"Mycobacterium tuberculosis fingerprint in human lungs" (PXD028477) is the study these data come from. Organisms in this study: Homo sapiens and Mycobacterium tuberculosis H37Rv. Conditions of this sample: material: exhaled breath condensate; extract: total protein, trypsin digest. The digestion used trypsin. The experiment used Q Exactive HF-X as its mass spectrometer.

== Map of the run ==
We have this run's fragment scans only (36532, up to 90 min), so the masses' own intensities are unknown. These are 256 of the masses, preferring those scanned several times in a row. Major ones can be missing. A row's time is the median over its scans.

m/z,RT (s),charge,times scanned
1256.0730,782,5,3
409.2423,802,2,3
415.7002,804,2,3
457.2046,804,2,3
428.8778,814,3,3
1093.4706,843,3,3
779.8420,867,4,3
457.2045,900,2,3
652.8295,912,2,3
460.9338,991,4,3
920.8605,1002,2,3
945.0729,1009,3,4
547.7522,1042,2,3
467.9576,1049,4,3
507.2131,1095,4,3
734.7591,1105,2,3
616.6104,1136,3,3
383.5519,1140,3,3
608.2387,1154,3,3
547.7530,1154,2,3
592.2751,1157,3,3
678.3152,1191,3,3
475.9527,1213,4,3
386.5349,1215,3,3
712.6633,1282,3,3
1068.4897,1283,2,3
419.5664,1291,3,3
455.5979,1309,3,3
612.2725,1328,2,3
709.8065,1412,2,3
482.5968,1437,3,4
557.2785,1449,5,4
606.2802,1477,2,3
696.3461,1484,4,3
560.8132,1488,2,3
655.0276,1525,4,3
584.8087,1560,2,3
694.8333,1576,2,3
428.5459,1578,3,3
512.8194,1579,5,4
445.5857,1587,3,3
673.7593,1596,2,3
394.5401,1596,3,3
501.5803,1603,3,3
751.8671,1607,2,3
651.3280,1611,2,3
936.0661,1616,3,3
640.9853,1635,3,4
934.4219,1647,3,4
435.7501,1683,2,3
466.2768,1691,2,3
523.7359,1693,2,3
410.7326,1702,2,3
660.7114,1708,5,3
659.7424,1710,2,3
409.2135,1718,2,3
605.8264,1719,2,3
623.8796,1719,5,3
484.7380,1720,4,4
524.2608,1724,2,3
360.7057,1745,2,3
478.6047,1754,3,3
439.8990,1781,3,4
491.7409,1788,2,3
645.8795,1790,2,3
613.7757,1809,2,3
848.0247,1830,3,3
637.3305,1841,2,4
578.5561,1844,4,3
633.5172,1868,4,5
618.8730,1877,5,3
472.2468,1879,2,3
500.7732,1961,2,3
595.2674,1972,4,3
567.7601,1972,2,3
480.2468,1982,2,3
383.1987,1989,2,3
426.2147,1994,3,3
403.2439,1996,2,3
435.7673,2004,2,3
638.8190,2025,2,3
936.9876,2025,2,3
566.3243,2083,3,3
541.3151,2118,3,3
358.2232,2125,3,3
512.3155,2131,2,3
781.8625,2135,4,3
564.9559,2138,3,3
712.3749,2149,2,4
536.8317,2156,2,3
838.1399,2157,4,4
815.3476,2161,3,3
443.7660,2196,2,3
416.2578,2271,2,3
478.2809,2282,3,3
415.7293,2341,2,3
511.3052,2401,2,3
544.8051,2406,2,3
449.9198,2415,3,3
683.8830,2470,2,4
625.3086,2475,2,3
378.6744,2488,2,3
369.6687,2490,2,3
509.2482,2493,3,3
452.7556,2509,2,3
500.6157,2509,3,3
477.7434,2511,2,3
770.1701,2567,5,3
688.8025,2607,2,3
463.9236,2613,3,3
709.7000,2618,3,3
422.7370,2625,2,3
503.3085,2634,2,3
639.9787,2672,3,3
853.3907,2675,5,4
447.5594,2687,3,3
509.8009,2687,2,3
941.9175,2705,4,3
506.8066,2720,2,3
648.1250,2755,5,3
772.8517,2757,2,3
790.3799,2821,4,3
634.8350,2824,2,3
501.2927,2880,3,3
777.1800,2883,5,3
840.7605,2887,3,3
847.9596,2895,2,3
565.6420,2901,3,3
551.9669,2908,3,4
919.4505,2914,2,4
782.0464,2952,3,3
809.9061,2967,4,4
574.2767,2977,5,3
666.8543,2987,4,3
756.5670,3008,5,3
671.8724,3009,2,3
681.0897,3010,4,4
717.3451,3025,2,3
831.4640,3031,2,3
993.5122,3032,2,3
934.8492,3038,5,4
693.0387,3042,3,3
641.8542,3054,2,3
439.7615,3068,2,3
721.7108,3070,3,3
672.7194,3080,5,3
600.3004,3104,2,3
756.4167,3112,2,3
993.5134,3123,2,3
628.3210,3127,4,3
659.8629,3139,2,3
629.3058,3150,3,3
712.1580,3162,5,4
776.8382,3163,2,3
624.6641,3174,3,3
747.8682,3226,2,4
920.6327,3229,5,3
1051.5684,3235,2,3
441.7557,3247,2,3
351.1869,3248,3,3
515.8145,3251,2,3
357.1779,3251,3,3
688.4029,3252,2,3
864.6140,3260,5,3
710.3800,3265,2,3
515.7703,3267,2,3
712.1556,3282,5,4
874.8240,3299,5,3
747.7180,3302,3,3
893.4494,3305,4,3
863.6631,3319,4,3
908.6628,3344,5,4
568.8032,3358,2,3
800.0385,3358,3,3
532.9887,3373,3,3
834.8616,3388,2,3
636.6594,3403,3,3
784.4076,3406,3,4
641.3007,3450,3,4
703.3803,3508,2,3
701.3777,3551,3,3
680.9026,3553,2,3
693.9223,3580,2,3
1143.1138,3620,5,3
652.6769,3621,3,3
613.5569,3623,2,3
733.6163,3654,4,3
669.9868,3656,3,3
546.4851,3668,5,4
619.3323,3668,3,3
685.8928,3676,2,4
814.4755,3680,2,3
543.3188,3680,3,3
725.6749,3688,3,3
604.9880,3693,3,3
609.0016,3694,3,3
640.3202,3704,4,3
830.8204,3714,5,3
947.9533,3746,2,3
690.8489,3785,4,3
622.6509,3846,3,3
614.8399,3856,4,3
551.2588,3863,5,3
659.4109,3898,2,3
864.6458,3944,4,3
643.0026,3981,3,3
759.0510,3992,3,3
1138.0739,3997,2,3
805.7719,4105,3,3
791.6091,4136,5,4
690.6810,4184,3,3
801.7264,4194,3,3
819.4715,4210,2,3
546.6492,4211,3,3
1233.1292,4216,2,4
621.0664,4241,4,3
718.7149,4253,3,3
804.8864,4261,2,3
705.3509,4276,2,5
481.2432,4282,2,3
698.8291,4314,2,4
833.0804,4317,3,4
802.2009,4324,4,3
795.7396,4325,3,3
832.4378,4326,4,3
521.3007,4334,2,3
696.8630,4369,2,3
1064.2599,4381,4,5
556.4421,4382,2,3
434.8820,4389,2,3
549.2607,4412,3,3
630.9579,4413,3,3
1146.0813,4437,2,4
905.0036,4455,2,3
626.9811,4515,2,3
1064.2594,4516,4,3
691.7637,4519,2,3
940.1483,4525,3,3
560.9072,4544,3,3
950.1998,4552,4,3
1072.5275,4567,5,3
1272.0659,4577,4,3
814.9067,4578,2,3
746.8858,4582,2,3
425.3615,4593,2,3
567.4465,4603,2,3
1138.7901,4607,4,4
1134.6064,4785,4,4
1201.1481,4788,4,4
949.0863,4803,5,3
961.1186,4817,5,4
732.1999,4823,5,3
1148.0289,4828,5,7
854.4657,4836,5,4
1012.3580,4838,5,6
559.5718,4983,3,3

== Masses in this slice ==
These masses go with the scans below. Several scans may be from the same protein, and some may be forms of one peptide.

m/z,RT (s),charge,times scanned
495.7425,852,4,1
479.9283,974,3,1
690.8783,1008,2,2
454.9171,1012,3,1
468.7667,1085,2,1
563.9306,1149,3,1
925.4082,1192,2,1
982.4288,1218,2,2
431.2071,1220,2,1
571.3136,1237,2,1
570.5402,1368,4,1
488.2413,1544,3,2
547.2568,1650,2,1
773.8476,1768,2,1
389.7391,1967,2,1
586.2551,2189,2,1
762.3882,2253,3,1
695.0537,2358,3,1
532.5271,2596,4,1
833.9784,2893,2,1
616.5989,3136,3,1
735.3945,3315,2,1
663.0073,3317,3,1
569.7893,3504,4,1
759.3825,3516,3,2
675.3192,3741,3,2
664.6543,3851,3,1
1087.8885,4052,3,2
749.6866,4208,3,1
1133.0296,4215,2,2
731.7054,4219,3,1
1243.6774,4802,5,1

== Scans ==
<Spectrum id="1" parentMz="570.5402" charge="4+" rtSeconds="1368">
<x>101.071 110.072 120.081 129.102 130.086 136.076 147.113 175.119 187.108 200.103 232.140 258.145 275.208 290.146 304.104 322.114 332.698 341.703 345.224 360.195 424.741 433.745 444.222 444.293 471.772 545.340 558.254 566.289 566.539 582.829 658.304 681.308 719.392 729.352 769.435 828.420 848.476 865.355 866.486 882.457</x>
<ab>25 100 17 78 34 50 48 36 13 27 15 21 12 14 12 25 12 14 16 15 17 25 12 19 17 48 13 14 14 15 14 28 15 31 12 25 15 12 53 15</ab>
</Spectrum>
Best candidate: not identified

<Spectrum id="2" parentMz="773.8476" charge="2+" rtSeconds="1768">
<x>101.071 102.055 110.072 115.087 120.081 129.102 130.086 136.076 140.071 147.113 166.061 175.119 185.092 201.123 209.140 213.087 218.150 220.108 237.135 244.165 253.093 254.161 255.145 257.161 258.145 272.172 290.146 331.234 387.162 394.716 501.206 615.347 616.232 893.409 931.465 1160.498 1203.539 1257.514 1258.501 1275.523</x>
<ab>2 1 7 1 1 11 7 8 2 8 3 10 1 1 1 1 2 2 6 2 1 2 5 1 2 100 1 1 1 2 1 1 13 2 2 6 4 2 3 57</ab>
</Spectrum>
Best candidate: DRDNDGWLTSDPR [0.99]
From: Fibrinogen beta chain (FGB, P02675)
Ion assignments: 175.119 y1 | 185.092 int(DP-CO) | 213.087 int(DP) | 254.161 y2-H2O | 255.145 y2-NH3 | 272.172 y2 | 387.162 b3 | 501.206 b4 | 616.232 b5 | 931.465 y8 | 1160.498 b10 | 1257.514 b11-H2O | 1258.501 b11-NH3 | 1275.523 b11

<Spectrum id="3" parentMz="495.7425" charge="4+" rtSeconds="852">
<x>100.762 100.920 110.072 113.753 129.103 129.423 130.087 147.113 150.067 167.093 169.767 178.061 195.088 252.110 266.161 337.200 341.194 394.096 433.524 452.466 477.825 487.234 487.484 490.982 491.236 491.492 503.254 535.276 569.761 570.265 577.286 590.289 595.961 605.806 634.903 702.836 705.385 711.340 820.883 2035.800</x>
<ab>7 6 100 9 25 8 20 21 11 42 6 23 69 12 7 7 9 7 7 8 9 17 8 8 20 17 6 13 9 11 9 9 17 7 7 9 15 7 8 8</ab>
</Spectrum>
Best candidate: unidentified

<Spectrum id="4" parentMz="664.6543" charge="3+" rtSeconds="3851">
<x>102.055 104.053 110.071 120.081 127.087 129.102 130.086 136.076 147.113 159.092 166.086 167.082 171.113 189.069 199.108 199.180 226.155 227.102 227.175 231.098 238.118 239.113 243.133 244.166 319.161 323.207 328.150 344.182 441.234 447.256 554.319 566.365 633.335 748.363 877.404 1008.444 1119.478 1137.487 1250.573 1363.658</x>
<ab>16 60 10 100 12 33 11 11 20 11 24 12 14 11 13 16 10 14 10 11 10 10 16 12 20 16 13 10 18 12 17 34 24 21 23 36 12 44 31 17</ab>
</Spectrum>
Best candidate: MGPTELLIEMEDWKGDK [0.99]
From: Fibrinogen beta chain (FGB, P02675)
Ion assignments: 102.055 imm. E | 104.053 imm. M | 129.102 y1-H2O | 130.086 y1-NH3 | 147.113 y1 | 159.092 imm. W | 171.113 int(PT-CO) | 189.069 b2 | 199.108 int(PT) | 199.180 int(LL-CO) | 227.175 int(LL) | 231.098 int(TE) | 243.133 int(EL) | 319.161 y3 | 328.150 int(PTE) | 344.182 int(TEL) | 441.234 int(PTEL) | 447.256 y4 | 554.319 int(PTELL) | 633.335 y5 | 748.363 y6 | 877.404 y7 | 1008.444 y8 | 1119.478 y9-H2O | 1137.487 y9 | 1250.573 y10 | 1363.658 y11

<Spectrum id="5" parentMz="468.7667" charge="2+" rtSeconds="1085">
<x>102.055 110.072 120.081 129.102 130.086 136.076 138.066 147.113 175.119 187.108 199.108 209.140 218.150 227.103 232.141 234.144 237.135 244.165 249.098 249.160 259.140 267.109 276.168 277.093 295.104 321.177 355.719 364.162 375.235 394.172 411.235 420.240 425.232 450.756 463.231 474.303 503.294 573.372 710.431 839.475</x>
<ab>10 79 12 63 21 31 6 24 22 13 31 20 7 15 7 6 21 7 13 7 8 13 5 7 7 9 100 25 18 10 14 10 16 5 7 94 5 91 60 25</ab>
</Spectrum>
Best candidate: PEHVVVTR [0.99]
From: Inter-alpha-trypsin inhibitor heavy chain H4 (ITIH4, Q14624)
Ion assignments: 102.055 imm. E | 110.072 imm. H | 175.119 y1 | 199.108 a2 | 209.140 int(HV-CO) | 227.103 b2 | 237.135 int(HV) | 249.098 int(EH-H2O) | 259.140 y2-NH3 | 267.109 int(EH) | 276.168 y2 | 355.719 y6^2 | 364.162 b3 | 375.235 y3 | 411.235 y7-H2O^2 | 420.240 y7^2 | 463.231 b4 | 474.303 y4 | 573.372 y5 | 710.431 y6 | 839.475 y7

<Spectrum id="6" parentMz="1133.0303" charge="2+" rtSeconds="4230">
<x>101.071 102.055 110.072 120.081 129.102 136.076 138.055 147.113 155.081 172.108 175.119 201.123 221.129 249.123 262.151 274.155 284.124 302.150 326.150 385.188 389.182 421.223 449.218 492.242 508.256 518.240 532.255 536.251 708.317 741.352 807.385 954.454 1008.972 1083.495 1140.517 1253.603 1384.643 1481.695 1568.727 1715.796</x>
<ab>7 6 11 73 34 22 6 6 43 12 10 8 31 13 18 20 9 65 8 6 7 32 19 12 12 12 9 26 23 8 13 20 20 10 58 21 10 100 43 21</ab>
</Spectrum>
Best candidate: TFPGFFSPMLGEFVSETESR [0.99]
From: Fibrinogen alpha chain (FGA, P02671)
Ion assignments: 102.055 imm. E | 120.081 imm. F | 155.081 int(PG) | 175.119 y1 | 221.129 a2 | 249.123 b2 | 262.151 y2 | 302.150 int(FPG) | 385.188 b4-H2O | 449.218 int(FPGF) | 492.242 y4 | 532.255 b5-H2O | 536.251 int(PGFFS) | 708.317 y6 | 741.352 y13^2 | 807.385 y7 | 954.454 y8 | 1008.972 y18^2 | 1083.495 y9 | 1140.517 y10 | 1253.603 y11 | 1384.643 y12 | 1481.695 y13 | 1568.727 y14 | 1715.796 y15

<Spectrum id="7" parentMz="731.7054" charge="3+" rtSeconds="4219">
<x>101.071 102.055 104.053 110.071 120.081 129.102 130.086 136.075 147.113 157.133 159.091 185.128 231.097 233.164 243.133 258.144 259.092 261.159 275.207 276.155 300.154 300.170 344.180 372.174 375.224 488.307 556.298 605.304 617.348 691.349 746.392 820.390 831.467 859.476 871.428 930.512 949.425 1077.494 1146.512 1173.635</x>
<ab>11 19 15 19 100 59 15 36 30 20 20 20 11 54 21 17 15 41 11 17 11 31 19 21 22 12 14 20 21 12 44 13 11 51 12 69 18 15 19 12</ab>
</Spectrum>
Best candidate: FIIEGMEEAGSVALEELVEK [0.99]
From: Beta-Ala-His dipeptidase (CNDP1, Q96KN2)
Ion assignments: 102.055 imm. E | 104.053 imm. M | 120.081 imm. F | 129.102 y1-H2O | 130.086 y1-NH3 | 147.113 y1 | 157.133 int(AL-CO) | 185.128 int(AL) | 231.097 int(EE-CO) | 233.164 a2 | 243.133 int(IE) | 258.144 y2-H2O | 259.092 int(EE) | 261.159 b2 | 276.155 y2 | 300.154 int(IEG) | 300.170 y5-H2O^2 | 372.174 int(LEE) | 375.224 y3 | 488.307 y4 | 617.348 y5 | 691.349 b6 | 746.392 y6 | 820.390 b7 | 859.476 y7 | 930.512 y8 | 949.425 b8 | 1077.494 b10 | 1146.512 b11-H2O | 1173.635 y11

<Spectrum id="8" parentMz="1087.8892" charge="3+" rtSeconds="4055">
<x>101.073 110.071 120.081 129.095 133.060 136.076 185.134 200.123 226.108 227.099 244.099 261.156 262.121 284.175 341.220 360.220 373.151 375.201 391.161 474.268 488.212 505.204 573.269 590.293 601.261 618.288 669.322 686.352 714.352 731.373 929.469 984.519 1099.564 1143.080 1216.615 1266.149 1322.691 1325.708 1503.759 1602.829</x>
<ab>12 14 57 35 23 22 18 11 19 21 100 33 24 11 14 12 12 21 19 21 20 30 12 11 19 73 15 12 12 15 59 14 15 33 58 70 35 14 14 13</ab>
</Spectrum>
Best candidate: DQFNLIVFSTEATQWRPSLVPASAENVNK [0.90]
From: Inter-alpha-trypsin inhibitor heavy chain H4 (ITIH4, Q14624)
Ion assignments: 120.081 imm. F | 261.156 y2 | 262.121 int(FN) | 341.220 int(NLI) | 373.151 b3-H2O | 375.201 int(FNL) | 391.161 b3 | 474.268 y4 | 505.204 b4 | 590.293 a5 | 601.261 b5-NH3 | 618.288 b5 | 714.352 b6-NH3 | 731.373 b6 | 929.469 y9 | 984.519 y18^2 | 1099.564 y20^2 | 1143.080 y21^2 | 1216.615 y22^2 | 1266.149 y23^2 | 1322.691 y24^2 | 1325.708 y13

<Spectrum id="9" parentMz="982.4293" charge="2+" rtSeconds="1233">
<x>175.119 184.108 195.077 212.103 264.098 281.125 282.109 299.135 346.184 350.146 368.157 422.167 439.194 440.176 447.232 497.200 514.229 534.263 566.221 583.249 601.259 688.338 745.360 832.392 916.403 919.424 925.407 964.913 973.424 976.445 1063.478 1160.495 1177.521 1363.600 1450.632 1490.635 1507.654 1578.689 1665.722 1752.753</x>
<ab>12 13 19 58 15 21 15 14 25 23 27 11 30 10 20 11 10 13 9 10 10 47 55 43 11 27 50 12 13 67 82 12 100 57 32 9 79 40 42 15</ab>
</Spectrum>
Best candidate: NPSSAGSWNSGSSGPGSTGNR [0.99]
From: Fibrinogen alpha chain (FGA, P02671)
Ion assignments: 175.119 y1 | 184.108 a2 | 195.077 b2-NH3 | 212.103 b2 | 281.125 b3-H2O | 282.109 b3-NH3 | 299.135 b3 | 346.184 y3 | 368.157 b4-H2O | 439.194 b5-H2O | 440.176 b5-NH3 | 447.232 y4 | 497.200 b6-NH3 | 514.229 b6 | 534.263 y5 | 583.249 b7-H2O | 601.259 b7 | 688.338 y7 | 745.360 y8 | 832.392 y9 | 916.403 y20-H2O^2 | 919.424 y10 | 925.407 y20^2 | 973.424 parent-H2O^2 | 976.445 y11 | 1063.478 y12 | 1160.495 y13-NH3 | 1177.521 y13 | 1363.600 y14 | 1450.632 y15 | 1490.635 y16-NH3 | 1507.654 y16 | 1578.689 y17 | 1665.722 y18 | 1752.753 y19

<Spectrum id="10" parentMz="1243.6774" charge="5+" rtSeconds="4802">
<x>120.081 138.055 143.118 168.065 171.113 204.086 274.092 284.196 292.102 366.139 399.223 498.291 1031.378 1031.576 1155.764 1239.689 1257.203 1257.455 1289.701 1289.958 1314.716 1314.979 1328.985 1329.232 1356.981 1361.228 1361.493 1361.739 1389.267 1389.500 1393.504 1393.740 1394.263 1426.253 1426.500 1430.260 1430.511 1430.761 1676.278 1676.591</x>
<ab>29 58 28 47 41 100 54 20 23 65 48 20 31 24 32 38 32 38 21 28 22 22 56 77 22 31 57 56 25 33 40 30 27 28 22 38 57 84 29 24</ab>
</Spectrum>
Best candidate: unidentified

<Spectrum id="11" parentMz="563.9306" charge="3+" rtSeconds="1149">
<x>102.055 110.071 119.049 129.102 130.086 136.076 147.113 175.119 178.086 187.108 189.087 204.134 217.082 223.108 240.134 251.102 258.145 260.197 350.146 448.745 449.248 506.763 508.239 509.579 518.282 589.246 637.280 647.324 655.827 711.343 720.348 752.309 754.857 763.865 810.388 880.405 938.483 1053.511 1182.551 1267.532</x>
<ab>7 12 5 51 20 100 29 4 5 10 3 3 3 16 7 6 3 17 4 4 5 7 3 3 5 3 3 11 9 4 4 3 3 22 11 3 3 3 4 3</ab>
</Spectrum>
Best candidate: YSEKEDKYEEEIK [0.90]
From: Tropomyosin alpha-4 chain (TPM4, P67936)
Ion assignments: 102.055 imm. E | 129.102 y1-H2O | 130.086 y1-NH3 | 136.076 imm. Y | 147.113 y1 | 189.087 int(SE-CO) | 217.082 int(SE) | 223.108 a2 | 240.134 int(EK-H2O) | 251.102 b2 | 258.145 int(EK) | 260.197 y2 | 508.239 b4 | 509.579 y12^3 | 518.282 y4 | 637.280 b5 | 647.324 y5 | 655.827 y10^2 | 711.343 y11-H2O^2 | 720.348 y11^2 | 752.309 b6 | 754.857 y12-H2O^2 | 763.865 y12^2 | 810.388 y6 | 880.405 b7 | 938.483 y7 | 1053.511 y8 | 1182.551 y9

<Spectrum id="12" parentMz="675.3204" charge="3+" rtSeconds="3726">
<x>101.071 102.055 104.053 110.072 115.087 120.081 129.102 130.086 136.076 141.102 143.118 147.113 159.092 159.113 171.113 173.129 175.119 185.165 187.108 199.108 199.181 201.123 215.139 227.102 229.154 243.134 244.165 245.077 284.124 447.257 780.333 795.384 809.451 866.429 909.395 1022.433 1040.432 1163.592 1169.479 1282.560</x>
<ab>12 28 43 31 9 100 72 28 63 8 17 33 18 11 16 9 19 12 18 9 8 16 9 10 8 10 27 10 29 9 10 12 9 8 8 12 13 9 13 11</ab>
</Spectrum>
Best candidate: MGPTELLIEMEDW(diox)KGDK [0.35] or none of these [0.65]
From: Fibrinogen beta chain (FGB, P02675), if the peptide is right
Ion assignments: 102.055 imm. E | 104.053 imm. M | 129.102 y1-H2O | 130.086 y1-NH3 | 147.113 y1 | 159.092 imm. W | 447.257 y4 | 909.395 y7 | 1022.433 y8-H2O | 1040.432 y8 | 1169.479 y9 | 1282.560 y10

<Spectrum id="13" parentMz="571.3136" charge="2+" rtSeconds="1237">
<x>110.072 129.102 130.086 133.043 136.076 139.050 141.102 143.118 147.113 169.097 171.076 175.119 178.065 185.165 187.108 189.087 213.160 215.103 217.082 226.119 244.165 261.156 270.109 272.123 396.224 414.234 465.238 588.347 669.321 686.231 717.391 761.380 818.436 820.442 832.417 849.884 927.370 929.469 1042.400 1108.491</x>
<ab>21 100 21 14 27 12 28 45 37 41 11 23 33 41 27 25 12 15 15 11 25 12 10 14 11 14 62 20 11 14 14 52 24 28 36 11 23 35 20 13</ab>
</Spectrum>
Best candidate: LVPASAENVNK [0.99]
From: Inter-alpha-trypsin inhibitor heavy chain H4 (ITIH4, Q14624)
Ion assignments: 129.102 y1-H2O | 130.086 y1-NH3 | 147.113 y1 | 185.165 a2 | 213.160 b2 | 261.156 y2 | 465.238 y9^2 | 761.380 y7 | 832.417 y8 | 929.469 y9

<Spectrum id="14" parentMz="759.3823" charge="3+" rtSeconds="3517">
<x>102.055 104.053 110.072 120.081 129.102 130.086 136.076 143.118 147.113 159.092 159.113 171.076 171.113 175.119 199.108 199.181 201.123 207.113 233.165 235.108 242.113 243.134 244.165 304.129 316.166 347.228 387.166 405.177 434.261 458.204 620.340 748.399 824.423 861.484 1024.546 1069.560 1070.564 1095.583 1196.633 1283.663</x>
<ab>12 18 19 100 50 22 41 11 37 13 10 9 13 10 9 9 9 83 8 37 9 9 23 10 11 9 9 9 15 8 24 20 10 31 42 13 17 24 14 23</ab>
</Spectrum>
Best candidate: MGPTELLIEMEDWKGDK(cam)VK [0.15] or MGPTELLIEMEDWK(cam)GDKVK [0.15] or none of these [0.70]
The fragments leave the site open.
From: Fibrinogen beta chain (FGB, P02675), if the peptide is right
Ion assignments (top candidate): 102.055 imm. E | 104.053 imm. M | 129.102 y1-H2O | 130.086 y1-NH3 | 147.113 y1 | 159.092 imm. W | 387.166 b4 | 824.423 y13^2

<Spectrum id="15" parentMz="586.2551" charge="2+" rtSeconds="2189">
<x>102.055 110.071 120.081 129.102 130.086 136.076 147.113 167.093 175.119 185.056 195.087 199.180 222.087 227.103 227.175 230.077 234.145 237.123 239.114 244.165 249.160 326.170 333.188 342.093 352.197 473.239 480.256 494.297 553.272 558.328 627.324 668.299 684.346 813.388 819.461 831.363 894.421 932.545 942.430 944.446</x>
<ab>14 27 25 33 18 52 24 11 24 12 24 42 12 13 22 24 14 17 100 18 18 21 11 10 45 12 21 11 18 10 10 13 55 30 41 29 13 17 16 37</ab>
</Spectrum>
Best candidate: DNEEGFFSAR [0.99]
From: Fibrinogen beta chain (FGB, P02675)
Ion assignments: 102.055 imm. E | 120.081 imm. F | 175.119 y1 | 230.077 b2 | 333.188 y3 | 342.093 b3-NH3 | 480.256 y4 | 627.324 y5 | 684.346 y6 | 813.388 y7 | 942.430 y8

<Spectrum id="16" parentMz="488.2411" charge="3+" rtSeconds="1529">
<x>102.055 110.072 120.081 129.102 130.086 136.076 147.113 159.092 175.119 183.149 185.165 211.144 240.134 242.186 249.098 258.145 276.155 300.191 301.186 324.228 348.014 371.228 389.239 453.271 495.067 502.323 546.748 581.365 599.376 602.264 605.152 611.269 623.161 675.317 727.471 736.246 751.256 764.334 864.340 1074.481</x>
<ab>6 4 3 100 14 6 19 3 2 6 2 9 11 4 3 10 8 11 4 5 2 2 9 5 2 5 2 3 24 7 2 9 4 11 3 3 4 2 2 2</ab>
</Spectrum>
Best candidate: ELKC(cam)GDLEEELK [0.65] or none of these [0.35]
From: Tropomyosin alpha-4 chain (TPM4, P67936), if the peptide is right
Ion assignments: 102.055 a1 | 129.102 y1-H2O | 130.086 y1-NH3 | 147.113 y1 | 242.186 y2-H2O | 371.228 b3 | 389.239 y3 | 546.748 y9^2 | 602.264 b10^2 | 1074.481 b9

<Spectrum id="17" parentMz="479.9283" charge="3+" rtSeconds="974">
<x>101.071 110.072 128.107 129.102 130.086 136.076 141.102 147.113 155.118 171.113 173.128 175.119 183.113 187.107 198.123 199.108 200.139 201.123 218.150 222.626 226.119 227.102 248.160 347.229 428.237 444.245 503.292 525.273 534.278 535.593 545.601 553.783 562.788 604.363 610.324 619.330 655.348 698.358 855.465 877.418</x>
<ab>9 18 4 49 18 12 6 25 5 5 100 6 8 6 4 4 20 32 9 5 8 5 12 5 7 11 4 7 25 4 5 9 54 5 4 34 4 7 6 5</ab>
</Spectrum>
Best candidate: TVIGPDGH(cam)KEVTK [0.65] or TVIGPDGHK(cam)EVTK [0.05] or none of these [0.30]
The fragments leave the site open.
From: Fibrinogen alpha chain (FGA, P02671), if the peptide is right
Ion assignments (top candidate): 110.072 imm. H | 129.102 y1-H2O | 130.086 y1-NH3 | 147.113 y1 | 171.113 int(IG) | 173.128 a2 | 183.113 b2-H2O | 201.123 b2 | 248.160 y2 | 347.229 y3 | 428.237 y7^2 | 525.273 y9-H2O^2 | 534.278 y9^2 | 553.783 y10-H2O^2 | 562.788 y10^2 | 604.363 y5 | 610.324 y11-H2O^2 | 619.330 y11^2 | 855.465 y7

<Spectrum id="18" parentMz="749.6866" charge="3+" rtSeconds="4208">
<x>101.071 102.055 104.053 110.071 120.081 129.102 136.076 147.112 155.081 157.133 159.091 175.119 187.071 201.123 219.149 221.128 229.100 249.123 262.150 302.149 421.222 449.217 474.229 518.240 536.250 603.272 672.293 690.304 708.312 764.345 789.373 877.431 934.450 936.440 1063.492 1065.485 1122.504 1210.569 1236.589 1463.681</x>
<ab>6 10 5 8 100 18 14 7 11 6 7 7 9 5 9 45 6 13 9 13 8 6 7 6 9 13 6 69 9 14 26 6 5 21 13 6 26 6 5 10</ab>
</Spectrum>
Best candidate: TFPGFFSPMLGEFVSET(-h2o)ESR [0.45] or TFPGFFSPMLGEFVSETE(-h2o)SR [0.35] or none of these [0.20]
The fragments leave the site open.
From: Fibrinogen alpha chain (FGA, P02671)
Ion assignments (top candidate): 102.055 imm. E | 104.053 imm. M | 120.081 imm. F | 155.081 int(PG) | 175.119 y1 | 187.071 int(GE) | 221.128 a2 | 229.100 int(PM) | 249.123 b2 | 262.150 y2 | 302.149 int(FPG) | 449.217 int(FPGF) | 474.229 y4 | 536.250 int(PGFFS) | 603.272 y5 | 672.293 y6-H2O | 690.304 y6 | 789.373 y7 | 936.440 y8 | 1065.485 y9 | 1122.504 y10 | 1463.681 y13

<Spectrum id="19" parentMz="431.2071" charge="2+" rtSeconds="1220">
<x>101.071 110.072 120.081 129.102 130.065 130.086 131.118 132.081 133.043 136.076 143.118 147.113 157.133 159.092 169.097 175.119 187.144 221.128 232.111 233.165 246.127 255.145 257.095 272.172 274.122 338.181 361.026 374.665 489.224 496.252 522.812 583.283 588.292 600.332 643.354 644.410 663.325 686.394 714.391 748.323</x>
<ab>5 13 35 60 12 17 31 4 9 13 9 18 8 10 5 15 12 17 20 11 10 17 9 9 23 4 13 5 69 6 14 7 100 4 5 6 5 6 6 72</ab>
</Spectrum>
Best candidate: IC(cam)VGC(cam)PR [0.85] or none of these [0.15]
From: Kininogen-1 (KNG1, P01042)
Ion assignments: 133.043 imm. C(cam) | 175.119 y1 | 246.127 a2 | 255.145 y2-NH3 | 272.172 y2 | 274.122 b2 | 374.665 y6^2 | 489.224 y4 | 588.292 y5 | 748.323 y6

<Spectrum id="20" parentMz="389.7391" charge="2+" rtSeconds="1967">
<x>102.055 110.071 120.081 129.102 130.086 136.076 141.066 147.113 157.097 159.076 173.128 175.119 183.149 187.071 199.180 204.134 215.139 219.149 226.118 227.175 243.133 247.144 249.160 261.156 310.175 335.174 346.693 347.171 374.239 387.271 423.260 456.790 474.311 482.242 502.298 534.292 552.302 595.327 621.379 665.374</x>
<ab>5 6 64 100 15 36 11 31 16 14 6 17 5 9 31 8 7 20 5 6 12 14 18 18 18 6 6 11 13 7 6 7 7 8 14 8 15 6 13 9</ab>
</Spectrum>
Best candidate: unknown

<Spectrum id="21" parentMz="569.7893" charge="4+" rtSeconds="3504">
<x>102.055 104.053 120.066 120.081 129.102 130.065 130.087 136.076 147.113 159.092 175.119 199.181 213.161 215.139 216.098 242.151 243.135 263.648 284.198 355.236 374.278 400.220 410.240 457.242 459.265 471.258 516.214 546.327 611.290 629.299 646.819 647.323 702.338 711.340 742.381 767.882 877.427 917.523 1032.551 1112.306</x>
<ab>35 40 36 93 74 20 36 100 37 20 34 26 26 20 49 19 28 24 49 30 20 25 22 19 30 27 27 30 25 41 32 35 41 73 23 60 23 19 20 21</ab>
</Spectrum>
Compared with scan 4, this peptide measures about 284.19 Da heavier. Recurring here: scan 4's y1. Shifted by that mass: that scan's y5 to 917.523 (y7 here), y6 to 1032.551 (y8 here).
Best candidate: MGPTELLIEMEDWK(cam)GDKVK [0.70] or none of these [0.30]
From: Fibrinogen beta chain (FGB, P02675), if the peptide is right
Ion assignments: 102.055 imm. E | 104.053 imm. M | 129.102 y1-H2O | 130.087 y1-NH3 | 147.113 y1 | 159.092 imm. W | 215.139 int(EL-CO) | 243.135 int(EL) | 374.278 y3 | 400.220 int(GDKV) | 459.265 y7^2 | 516.214 b5 | 546.327 y5 | 611.290 b6-H2O | 629.299 b6 | 646.819 y10^2 | 647.323 y10^2 isotope | 702.338 y11-H2O^2 | 711.340 y11^2 | 742.381 b7 | 767.882 y12^2 | 917.523 y7 | 1032.551 y8

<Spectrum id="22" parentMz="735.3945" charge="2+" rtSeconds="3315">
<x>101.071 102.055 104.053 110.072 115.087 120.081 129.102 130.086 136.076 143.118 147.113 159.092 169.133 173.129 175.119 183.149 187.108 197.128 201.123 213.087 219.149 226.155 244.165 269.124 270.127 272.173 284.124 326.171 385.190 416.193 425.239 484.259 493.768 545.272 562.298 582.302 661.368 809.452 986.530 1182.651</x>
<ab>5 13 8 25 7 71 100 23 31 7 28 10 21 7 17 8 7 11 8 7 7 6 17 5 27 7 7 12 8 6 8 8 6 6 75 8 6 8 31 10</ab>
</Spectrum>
Best candidate: (fo)-MKPVPDLVPGNFK [0.75] or MK(fo)PVPDLVPGNFK [0.10] or none of these [0.15]
The fragments leave the site open.
From: Fibrinogen alpha chain (FGA, P02671)
Ion assignments (top candidate): 104.053 imm. M | 120.081 imm. F | 129.102 y1-H2O | 130.086 y1-NH3 | 147.113 y1 | 169.133 int(PV-CO) | 197.128 int(PV) | 213.087 int(PD) | 226.155 int(KP) | 269.124 int(PGN) | 270.127 b2-H2O | 326.171 int(PDL) | 385.190 b3 | 416.193 int(PGNF) | 425.239 int(VPDL) | 484.259 b4 | 493.768 y9^2 | 545.272 y5-NH3 | 562.298 y5 | 661.368 y6 | 986.530 y9 | 1182.651 y11

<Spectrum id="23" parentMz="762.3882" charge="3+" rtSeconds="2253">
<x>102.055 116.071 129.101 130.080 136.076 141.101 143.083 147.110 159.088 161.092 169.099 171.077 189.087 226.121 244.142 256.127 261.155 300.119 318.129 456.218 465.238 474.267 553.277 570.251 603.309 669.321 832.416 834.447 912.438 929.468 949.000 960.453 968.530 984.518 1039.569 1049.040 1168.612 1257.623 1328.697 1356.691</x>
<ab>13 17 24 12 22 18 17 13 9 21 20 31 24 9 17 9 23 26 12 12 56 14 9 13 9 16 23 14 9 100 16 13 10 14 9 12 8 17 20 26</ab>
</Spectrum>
Relative to scan 8, this peptide measures about 976.50 Da lighter. Shared peaks include that scan's y2, y4, y9 and y18^2. Shifted by that mass, divided by the ion's charge: scan 8's y24^2 to 834.447 (y15^2 here).
Best candidate: STEATQWRPSLVPASAENVNK [0.99]
From: Inter-alpha-trypsin inhibitor heavy chain H4 (ITIH4, Q14624)
Ion assignments: 102.055 imm. E | 129.101 y1-H2O | 141.101 int(PA-CO) | 147.110 y1 | 161.092 a2 | 169.099 int(PA) | 171.077 b2-H2O | 189.087 b2 | 256.127 int(PAS) | 261.155 y2 | 300.119 b3-H2O | 318.129 b3 | 465.238 y9^2 | 474.267 y4 | 570.251 int(PASAEN) | 603.309 y5 | 832.416 y8 | 834.447 y15^2 | 912.438 y9-NH3 | 929.468 y9 | 949.000 y17^2 | 960.453 b8 | 984.518 y18^2 | 1049.040 y19^2 | 1257.623 b11 | 1328.697 a12 | 1356.691 b12

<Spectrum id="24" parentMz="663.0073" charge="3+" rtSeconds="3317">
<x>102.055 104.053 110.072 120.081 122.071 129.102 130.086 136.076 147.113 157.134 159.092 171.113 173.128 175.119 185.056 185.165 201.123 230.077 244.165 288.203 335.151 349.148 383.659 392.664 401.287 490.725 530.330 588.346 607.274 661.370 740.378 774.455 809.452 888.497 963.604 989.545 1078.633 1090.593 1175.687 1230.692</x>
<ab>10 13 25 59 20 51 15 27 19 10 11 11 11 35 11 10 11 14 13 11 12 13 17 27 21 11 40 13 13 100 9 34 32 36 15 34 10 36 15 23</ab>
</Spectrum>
Best candidate: NN(deam)KDSHSLTTNIMEILR [0.55] or N(deam)NKDSHSLTTNIMEILR [0.35]
The fragments leave the site open.
From: Fibrinogen alpha chain (FGA, P02671)
Ion assignments (top candidate): 102.055 imm. E | 104.053 imm. M | 110.072 imm. H | 173.128 int(SL-CO) | 175.119 y1 | 201.123 int(SL) | 230.077 b2 | 288.203 y2 | 349.148 b6^2 | 383.659 b7-H2O^2 | 392.664 b7^2 | 401.287 y3 | 490.725 b9-H2O^2 | 530.330 y4 | 607.274 b11^2 | 661.370 y5 | 774.455 y6 | 888.497 y7 | 989.545 y8 | 1090.593 y9

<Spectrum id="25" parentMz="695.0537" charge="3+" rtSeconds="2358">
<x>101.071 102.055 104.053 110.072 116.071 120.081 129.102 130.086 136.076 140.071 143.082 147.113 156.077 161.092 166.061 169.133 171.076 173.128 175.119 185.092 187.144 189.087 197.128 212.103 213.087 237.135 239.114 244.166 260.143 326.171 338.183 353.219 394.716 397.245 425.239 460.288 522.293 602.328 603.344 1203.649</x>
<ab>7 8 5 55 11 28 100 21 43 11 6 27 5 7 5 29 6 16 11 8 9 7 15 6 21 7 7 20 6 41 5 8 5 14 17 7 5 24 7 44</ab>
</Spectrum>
Best candidate: MKPVPDLVPGNFK(cam)SQLQK [0.35] or none of these [0.65]
From: Fibrinogen alpha chain (FGA, P02671), if the peptide is right
Ion assignments: 101.071 imm. Q | 104.053 imm. M | 120.081 imm. F | 129.102 y1-H2O | 130.086 y1-NH3 | 147.113 y1 | 260.143 b2 | 326.171 int(PDL) | 425.239 int(VPDL) | 522.293 int(PVPDL) | 602.328 y10^2 | 603.344 y5 | 1203.649 y10

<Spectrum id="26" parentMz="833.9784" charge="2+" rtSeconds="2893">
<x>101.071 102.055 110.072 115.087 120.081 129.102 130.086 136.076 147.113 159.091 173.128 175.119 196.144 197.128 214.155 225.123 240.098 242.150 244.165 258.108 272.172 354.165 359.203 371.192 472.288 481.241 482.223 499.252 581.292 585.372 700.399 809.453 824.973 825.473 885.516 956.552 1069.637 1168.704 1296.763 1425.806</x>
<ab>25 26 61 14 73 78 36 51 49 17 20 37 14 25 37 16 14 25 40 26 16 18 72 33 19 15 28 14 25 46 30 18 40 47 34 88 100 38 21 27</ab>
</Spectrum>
Best candidate: QLEQVIAK(cam)DLLPSR [0.75] or none of these [0.25]
From: Fibrinogen alpha chain (FGA, P02671), if the peptide is right
Ion assignments: 101.071 a1 | 102.055 imm. E | 175.119 y1 | 214.155 a2 | 225.123 b2-NH3 | 240.098 int(EQ-H2O) | 242.150 b2 | 258.108 int(EQ) | 354.165 b3-NH3 | 359.203 y3 | 371.192 b3 | 472.288 y4 | 481.241 b4-H2O | 482.223 b4-NH3 | 499.252 b4 | 581.292 b5-NH3 | 585.372 y5 | 700.399 y6 | 824.973 parent-H2O^2 | 825.473 parent-H2O^2 isotope | 885.516 y7 | 956.552 y8 | 1069.637 y9 | 1168.704 y10 | 1296.763 y11 | 1425.806 y12

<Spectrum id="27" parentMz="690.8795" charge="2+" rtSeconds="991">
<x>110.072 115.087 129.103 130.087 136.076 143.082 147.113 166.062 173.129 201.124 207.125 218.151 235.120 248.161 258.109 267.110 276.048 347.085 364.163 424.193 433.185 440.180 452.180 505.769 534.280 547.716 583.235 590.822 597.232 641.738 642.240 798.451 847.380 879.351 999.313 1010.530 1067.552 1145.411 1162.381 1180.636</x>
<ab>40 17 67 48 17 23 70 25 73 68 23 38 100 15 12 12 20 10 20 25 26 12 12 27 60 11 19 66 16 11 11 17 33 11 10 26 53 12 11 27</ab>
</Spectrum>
Best candidate: TVIGPDGHKEVTK [0.99]
From: Fibrinogen alpha chain (FGA, P02671)
Ion assignments: 110.072 imm. H | 129.103 y1-H2O | 130.087 y1-NH3 | 147.113 y1 | 173.129 a2 | 201.124 b2 | 248.161 y2 | 505.769 y9^2 | 534.280 y10^2 | 590.822 y11^2 | 798.451 y7 | 1010.530 y9 | 1067.552 y10 | 1180.636 y11

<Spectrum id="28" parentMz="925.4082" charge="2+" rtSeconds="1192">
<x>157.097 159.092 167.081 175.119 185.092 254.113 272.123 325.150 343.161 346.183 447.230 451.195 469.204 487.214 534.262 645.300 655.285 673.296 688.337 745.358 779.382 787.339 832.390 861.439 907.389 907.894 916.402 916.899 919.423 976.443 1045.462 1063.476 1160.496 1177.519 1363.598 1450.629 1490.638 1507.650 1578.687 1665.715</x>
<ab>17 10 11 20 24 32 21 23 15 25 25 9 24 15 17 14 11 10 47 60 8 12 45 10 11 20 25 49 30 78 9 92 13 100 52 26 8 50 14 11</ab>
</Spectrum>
Compared with scan 9, the neutral mass is about 114.04 Da lighter. The peaks in common include scan 9's y11, y12, y13, y14, y15, y16, y17 and y18. Shifted by that mass: that scan's b3 to 185.092 (b2 here), b7 to 487.214 (b6 here).
Best candidate: PSSAGSWNSGSSGPGSTGNR [0.99]
From: Fibrinogen alpha chain (FGA, P02671)
Ion assignments: 157.097 a2 | 159.092 imm. W | 167.081 b2-H2O | 175.119 y1 | 185.092 b2 | 254.113 b3-H2O | 272.123 b3 | 325.150 b4-H2O | 343.161 b4 | 346.183 y3 | 447.230 y4 | 469.204 b6-H2O | 487.214 b6 | 534.262 y5 | 645.300 a7 | 655.285 b7-H2O | 673.296 b7 | 688.337 y7 | 745.358 y8 | 787.339 b8 | 832.390 y9 | 916.402 parent-H2O^2 | 916.899 parent-NH3^2 | 919.423 y10 | 976.443 y11 | 1045.462 y12-H2O | 1063.476 y12 | 1160.496 y13-NH3 | 1177.519 y13 | 1363.598 y14 | 1450.629 y15 | 1507.650 y16 | 1578.687 y17 | 1665.715 y18

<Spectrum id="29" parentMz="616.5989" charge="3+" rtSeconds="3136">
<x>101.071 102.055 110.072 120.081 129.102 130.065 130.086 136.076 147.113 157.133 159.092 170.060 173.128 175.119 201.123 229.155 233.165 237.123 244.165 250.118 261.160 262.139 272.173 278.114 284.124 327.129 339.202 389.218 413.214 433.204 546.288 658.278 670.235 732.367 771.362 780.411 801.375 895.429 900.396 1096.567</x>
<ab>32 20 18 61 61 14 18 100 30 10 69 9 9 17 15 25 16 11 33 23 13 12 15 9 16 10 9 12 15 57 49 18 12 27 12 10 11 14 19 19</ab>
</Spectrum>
Best candidate: NYC(cys)GLPGEYWLGNDK [0.85] or none of these [0.15]
From: Fibrinogen beta chain (FGB, P02675)
Ion assignments: 102.055 imm. E | 129.102 y1-H2O | 130.086 y1-NH3 | 136.076 imm. Y | 147.113 y1 | 159.092 imm. W | 250.118 a2 | 262.139 y2 | 278.114 b2 | 284.124 int(PGE) | 433.204 y4 | 546.288 y5 | 670.235 b5 | 732.367 y6 | 895.429 y7

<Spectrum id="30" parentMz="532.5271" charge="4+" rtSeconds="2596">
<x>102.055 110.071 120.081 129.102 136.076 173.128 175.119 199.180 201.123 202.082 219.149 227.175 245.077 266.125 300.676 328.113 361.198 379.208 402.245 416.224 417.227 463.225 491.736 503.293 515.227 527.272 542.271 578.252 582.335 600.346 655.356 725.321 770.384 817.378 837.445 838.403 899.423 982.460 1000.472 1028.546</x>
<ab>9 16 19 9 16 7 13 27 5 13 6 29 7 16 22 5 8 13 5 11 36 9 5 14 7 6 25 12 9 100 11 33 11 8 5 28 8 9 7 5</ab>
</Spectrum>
Best candidate: HQLYIDETVNSNIPTNLR [0.99]
From: Fibrinogen beta chain (FGB, P02675)
Ion assignments: 102.055 imm. E | 110.071 imm. H | 136.076 imm. Y | 173.128 int(TV-CO) | 175.119 y1 | 201.123 int(TV) | 202.082 int(NS) | 245.077 int(DE) | 266.125 b2 | 300.676 y5^2 | 361.198 b3-H2O | 379.208 b3 | 402.245 y3 | 491.736 b8-H2O^2 | 503.293 y4 | 542.271 b4 | 582.335 y5-H2O | 600.346 y5 | 655.356 b5 | 770.384 b6 | 899.423 b7 | 982.460 b8-H2O | 1000.472 b8 | 1028.546 y9

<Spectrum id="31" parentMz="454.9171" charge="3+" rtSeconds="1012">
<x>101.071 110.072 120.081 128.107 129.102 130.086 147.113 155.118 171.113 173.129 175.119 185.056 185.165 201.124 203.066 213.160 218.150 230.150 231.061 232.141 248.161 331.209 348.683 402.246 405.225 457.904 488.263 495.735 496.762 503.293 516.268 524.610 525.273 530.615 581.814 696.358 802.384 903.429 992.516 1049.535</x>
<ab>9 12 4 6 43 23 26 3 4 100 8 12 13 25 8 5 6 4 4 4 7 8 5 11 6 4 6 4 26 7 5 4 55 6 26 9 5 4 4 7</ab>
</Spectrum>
Best candidate: TVIGPD(-h2o)GHKEVTK [0.25] or TVIGPDGHKE(-h2o)VTK [0.10] or none of these [0.65]
The fragments leave the site open.
From: Fibrinogen alpha chain (FGA, P02671), if the peptide is right
Ion assignments (top candidate): 110.072 imm. H | 129.102 y1-H2O | 130.086 y1-NH3 | 147.113 y1 | 171.113 int(IG) | 173.129 a2 | 185.165 int(VI-CO) | 201.124 b2 | 213.160 int(VI) | 230.150 y2-H2O | 248.161 y2 | 496.762 y9^2 | 516.268 y10-H2O^2 | 525.273 y10^2 | 581.814 y11^2 | 992.516 y9 | 1049.535 y10

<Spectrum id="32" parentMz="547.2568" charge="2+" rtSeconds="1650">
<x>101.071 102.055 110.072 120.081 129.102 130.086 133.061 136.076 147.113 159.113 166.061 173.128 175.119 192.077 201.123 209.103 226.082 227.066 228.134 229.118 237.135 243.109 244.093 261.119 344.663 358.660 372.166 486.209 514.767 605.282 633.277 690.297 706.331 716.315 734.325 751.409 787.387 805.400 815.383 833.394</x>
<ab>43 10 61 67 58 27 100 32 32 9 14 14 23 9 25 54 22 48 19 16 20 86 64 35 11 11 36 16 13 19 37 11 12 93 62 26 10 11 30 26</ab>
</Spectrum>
Best candidate: AHYGGFTVQN [0.99]
From: Fibrinogen beta chain (FGB, P02675)
Ion assignments: 101.071 imm. Q | 110.072 imm. H | 120.081 imm. F | 133.061 y1 | 136.076 imm. Y | 173.128 int(TV-CO) | 201.123 int(TV) | 209.103 b2 | 228.134 int(VQ) | 243.109 y2-H2O | 244.093 y2-NH3 | 261.119 y2 | 358.660 b7-H2O^2 | 372.166 b3 | 486.209 b5 | 605.282 a6 | 633.277 b6 | 706.331 a7 | 716.315 b7-H2O | 734.325 b7 | 805.400 a8 | 815.383 b8-H2O | 833.394 b8

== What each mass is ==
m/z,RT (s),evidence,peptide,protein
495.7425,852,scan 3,unknown,-
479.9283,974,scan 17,TVIGPDGH(cam)KEVTK (uncertain),"FGA, if the peptide is right"
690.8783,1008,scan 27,TVIGPDGHKEVTK,FGA
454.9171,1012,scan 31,TVIGPD(-h2o)GHKEVTK (only a guess),"FGA, if the peptide is right"
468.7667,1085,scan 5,PEHVVVTR,ITIH4
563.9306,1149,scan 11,YSEKEDKYEEEIK,TPM4
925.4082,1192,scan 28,PSSAGSWNSGSSGPGSTGNR,FGA
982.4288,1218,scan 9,NPSSAGSWNSGSSGPGSTGNR,FGA
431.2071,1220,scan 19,IC(cam)VGC(cam)PR,KNG1
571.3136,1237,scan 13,LVPASAENVNK,ITIH4
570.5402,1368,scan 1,unknown,-
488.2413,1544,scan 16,ELKC(cam)GDLEEELK (uncertain),"TPM4, if the peptide is right"
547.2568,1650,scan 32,AHYGGFTVQN,FGB
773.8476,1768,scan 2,DRDNDGWLTSDPR,FGB
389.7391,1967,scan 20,unknown,-
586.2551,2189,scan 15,DNEEGFFSAR,FGB
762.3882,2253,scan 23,STEATQWRPSLVPASAENVNK,ITIH4
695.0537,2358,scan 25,MKPVPDLVPGNFK(cam)SQLQK (only a guess),"FGA, if the peptide is right"
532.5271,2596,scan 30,HQLYIDETVNSNIPTNLR,FGB
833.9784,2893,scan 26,QLEQVIAK(cam)DLLPSR (uncertain),"FGA, if the peptide is right"
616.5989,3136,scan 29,NYC(cys)GLPGEYWLGNDK,FGB
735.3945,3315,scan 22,(fo)-MKPVPDLVPGNFK (site uncertain),FGA
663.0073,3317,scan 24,NN(deam)KDSHSLTTNIMEILR (site uncertain),FGA
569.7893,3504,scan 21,MGPTELLIEMEDWK(cam)GDKVK (uncertain),"FGB, if the peptide is right"
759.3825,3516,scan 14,MGPTELLIEMEDWKGDK(cam)VK (only a guess),"FGB, if the peptide is right"
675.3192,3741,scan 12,MGPTELLIEMEDW(diox)KGDK (only a guess),"FGB, if the peptide is right"
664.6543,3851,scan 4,MGPTELLIEMEDWKGDK,FGB
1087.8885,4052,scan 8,DQFNLIVFSTEATQWRPSLVPASAENVNK,ITIH4
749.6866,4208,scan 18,TFPGFFSPMLGEFVSET(-h2o)ESR (site uncertain),FGA
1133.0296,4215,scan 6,TFPGFFSPMLGEFVSETESR,FGA
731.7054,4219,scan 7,FIIEGMEEAGSVALEELVEK,CNDP1
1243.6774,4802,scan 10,unknown,-

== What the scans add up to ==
- Scans 2, 4, 15, 29, 30 and 32: 6 peptides of Fibrinogen beta chain (FGB, P02675). These scans cover residues 35-44, 179-196, 314-328, 335-351, 354-363 and 409-421 of its 491 residues. Scans 12, 14 and 21 may belong here too.
- Scans 5, 8, 13 and 23: 4 peptides of Inter-alpha-trypsin inhibitor heavy chain H4 (ITIH4, Q14624). These scans cover residues 308-336 and 798-805 of its 930 residues.
- Scans 6, 9, 18, 22, 24, 27 and 28: 6 peptides of Fibrinogen alpha chain (FGA, P02671). These scans cover residues 98-114, 226-238, 288-308, 468-480 and 528-547 of its 866 residues. Scans 17, 25, 26 and 31 may belong here too.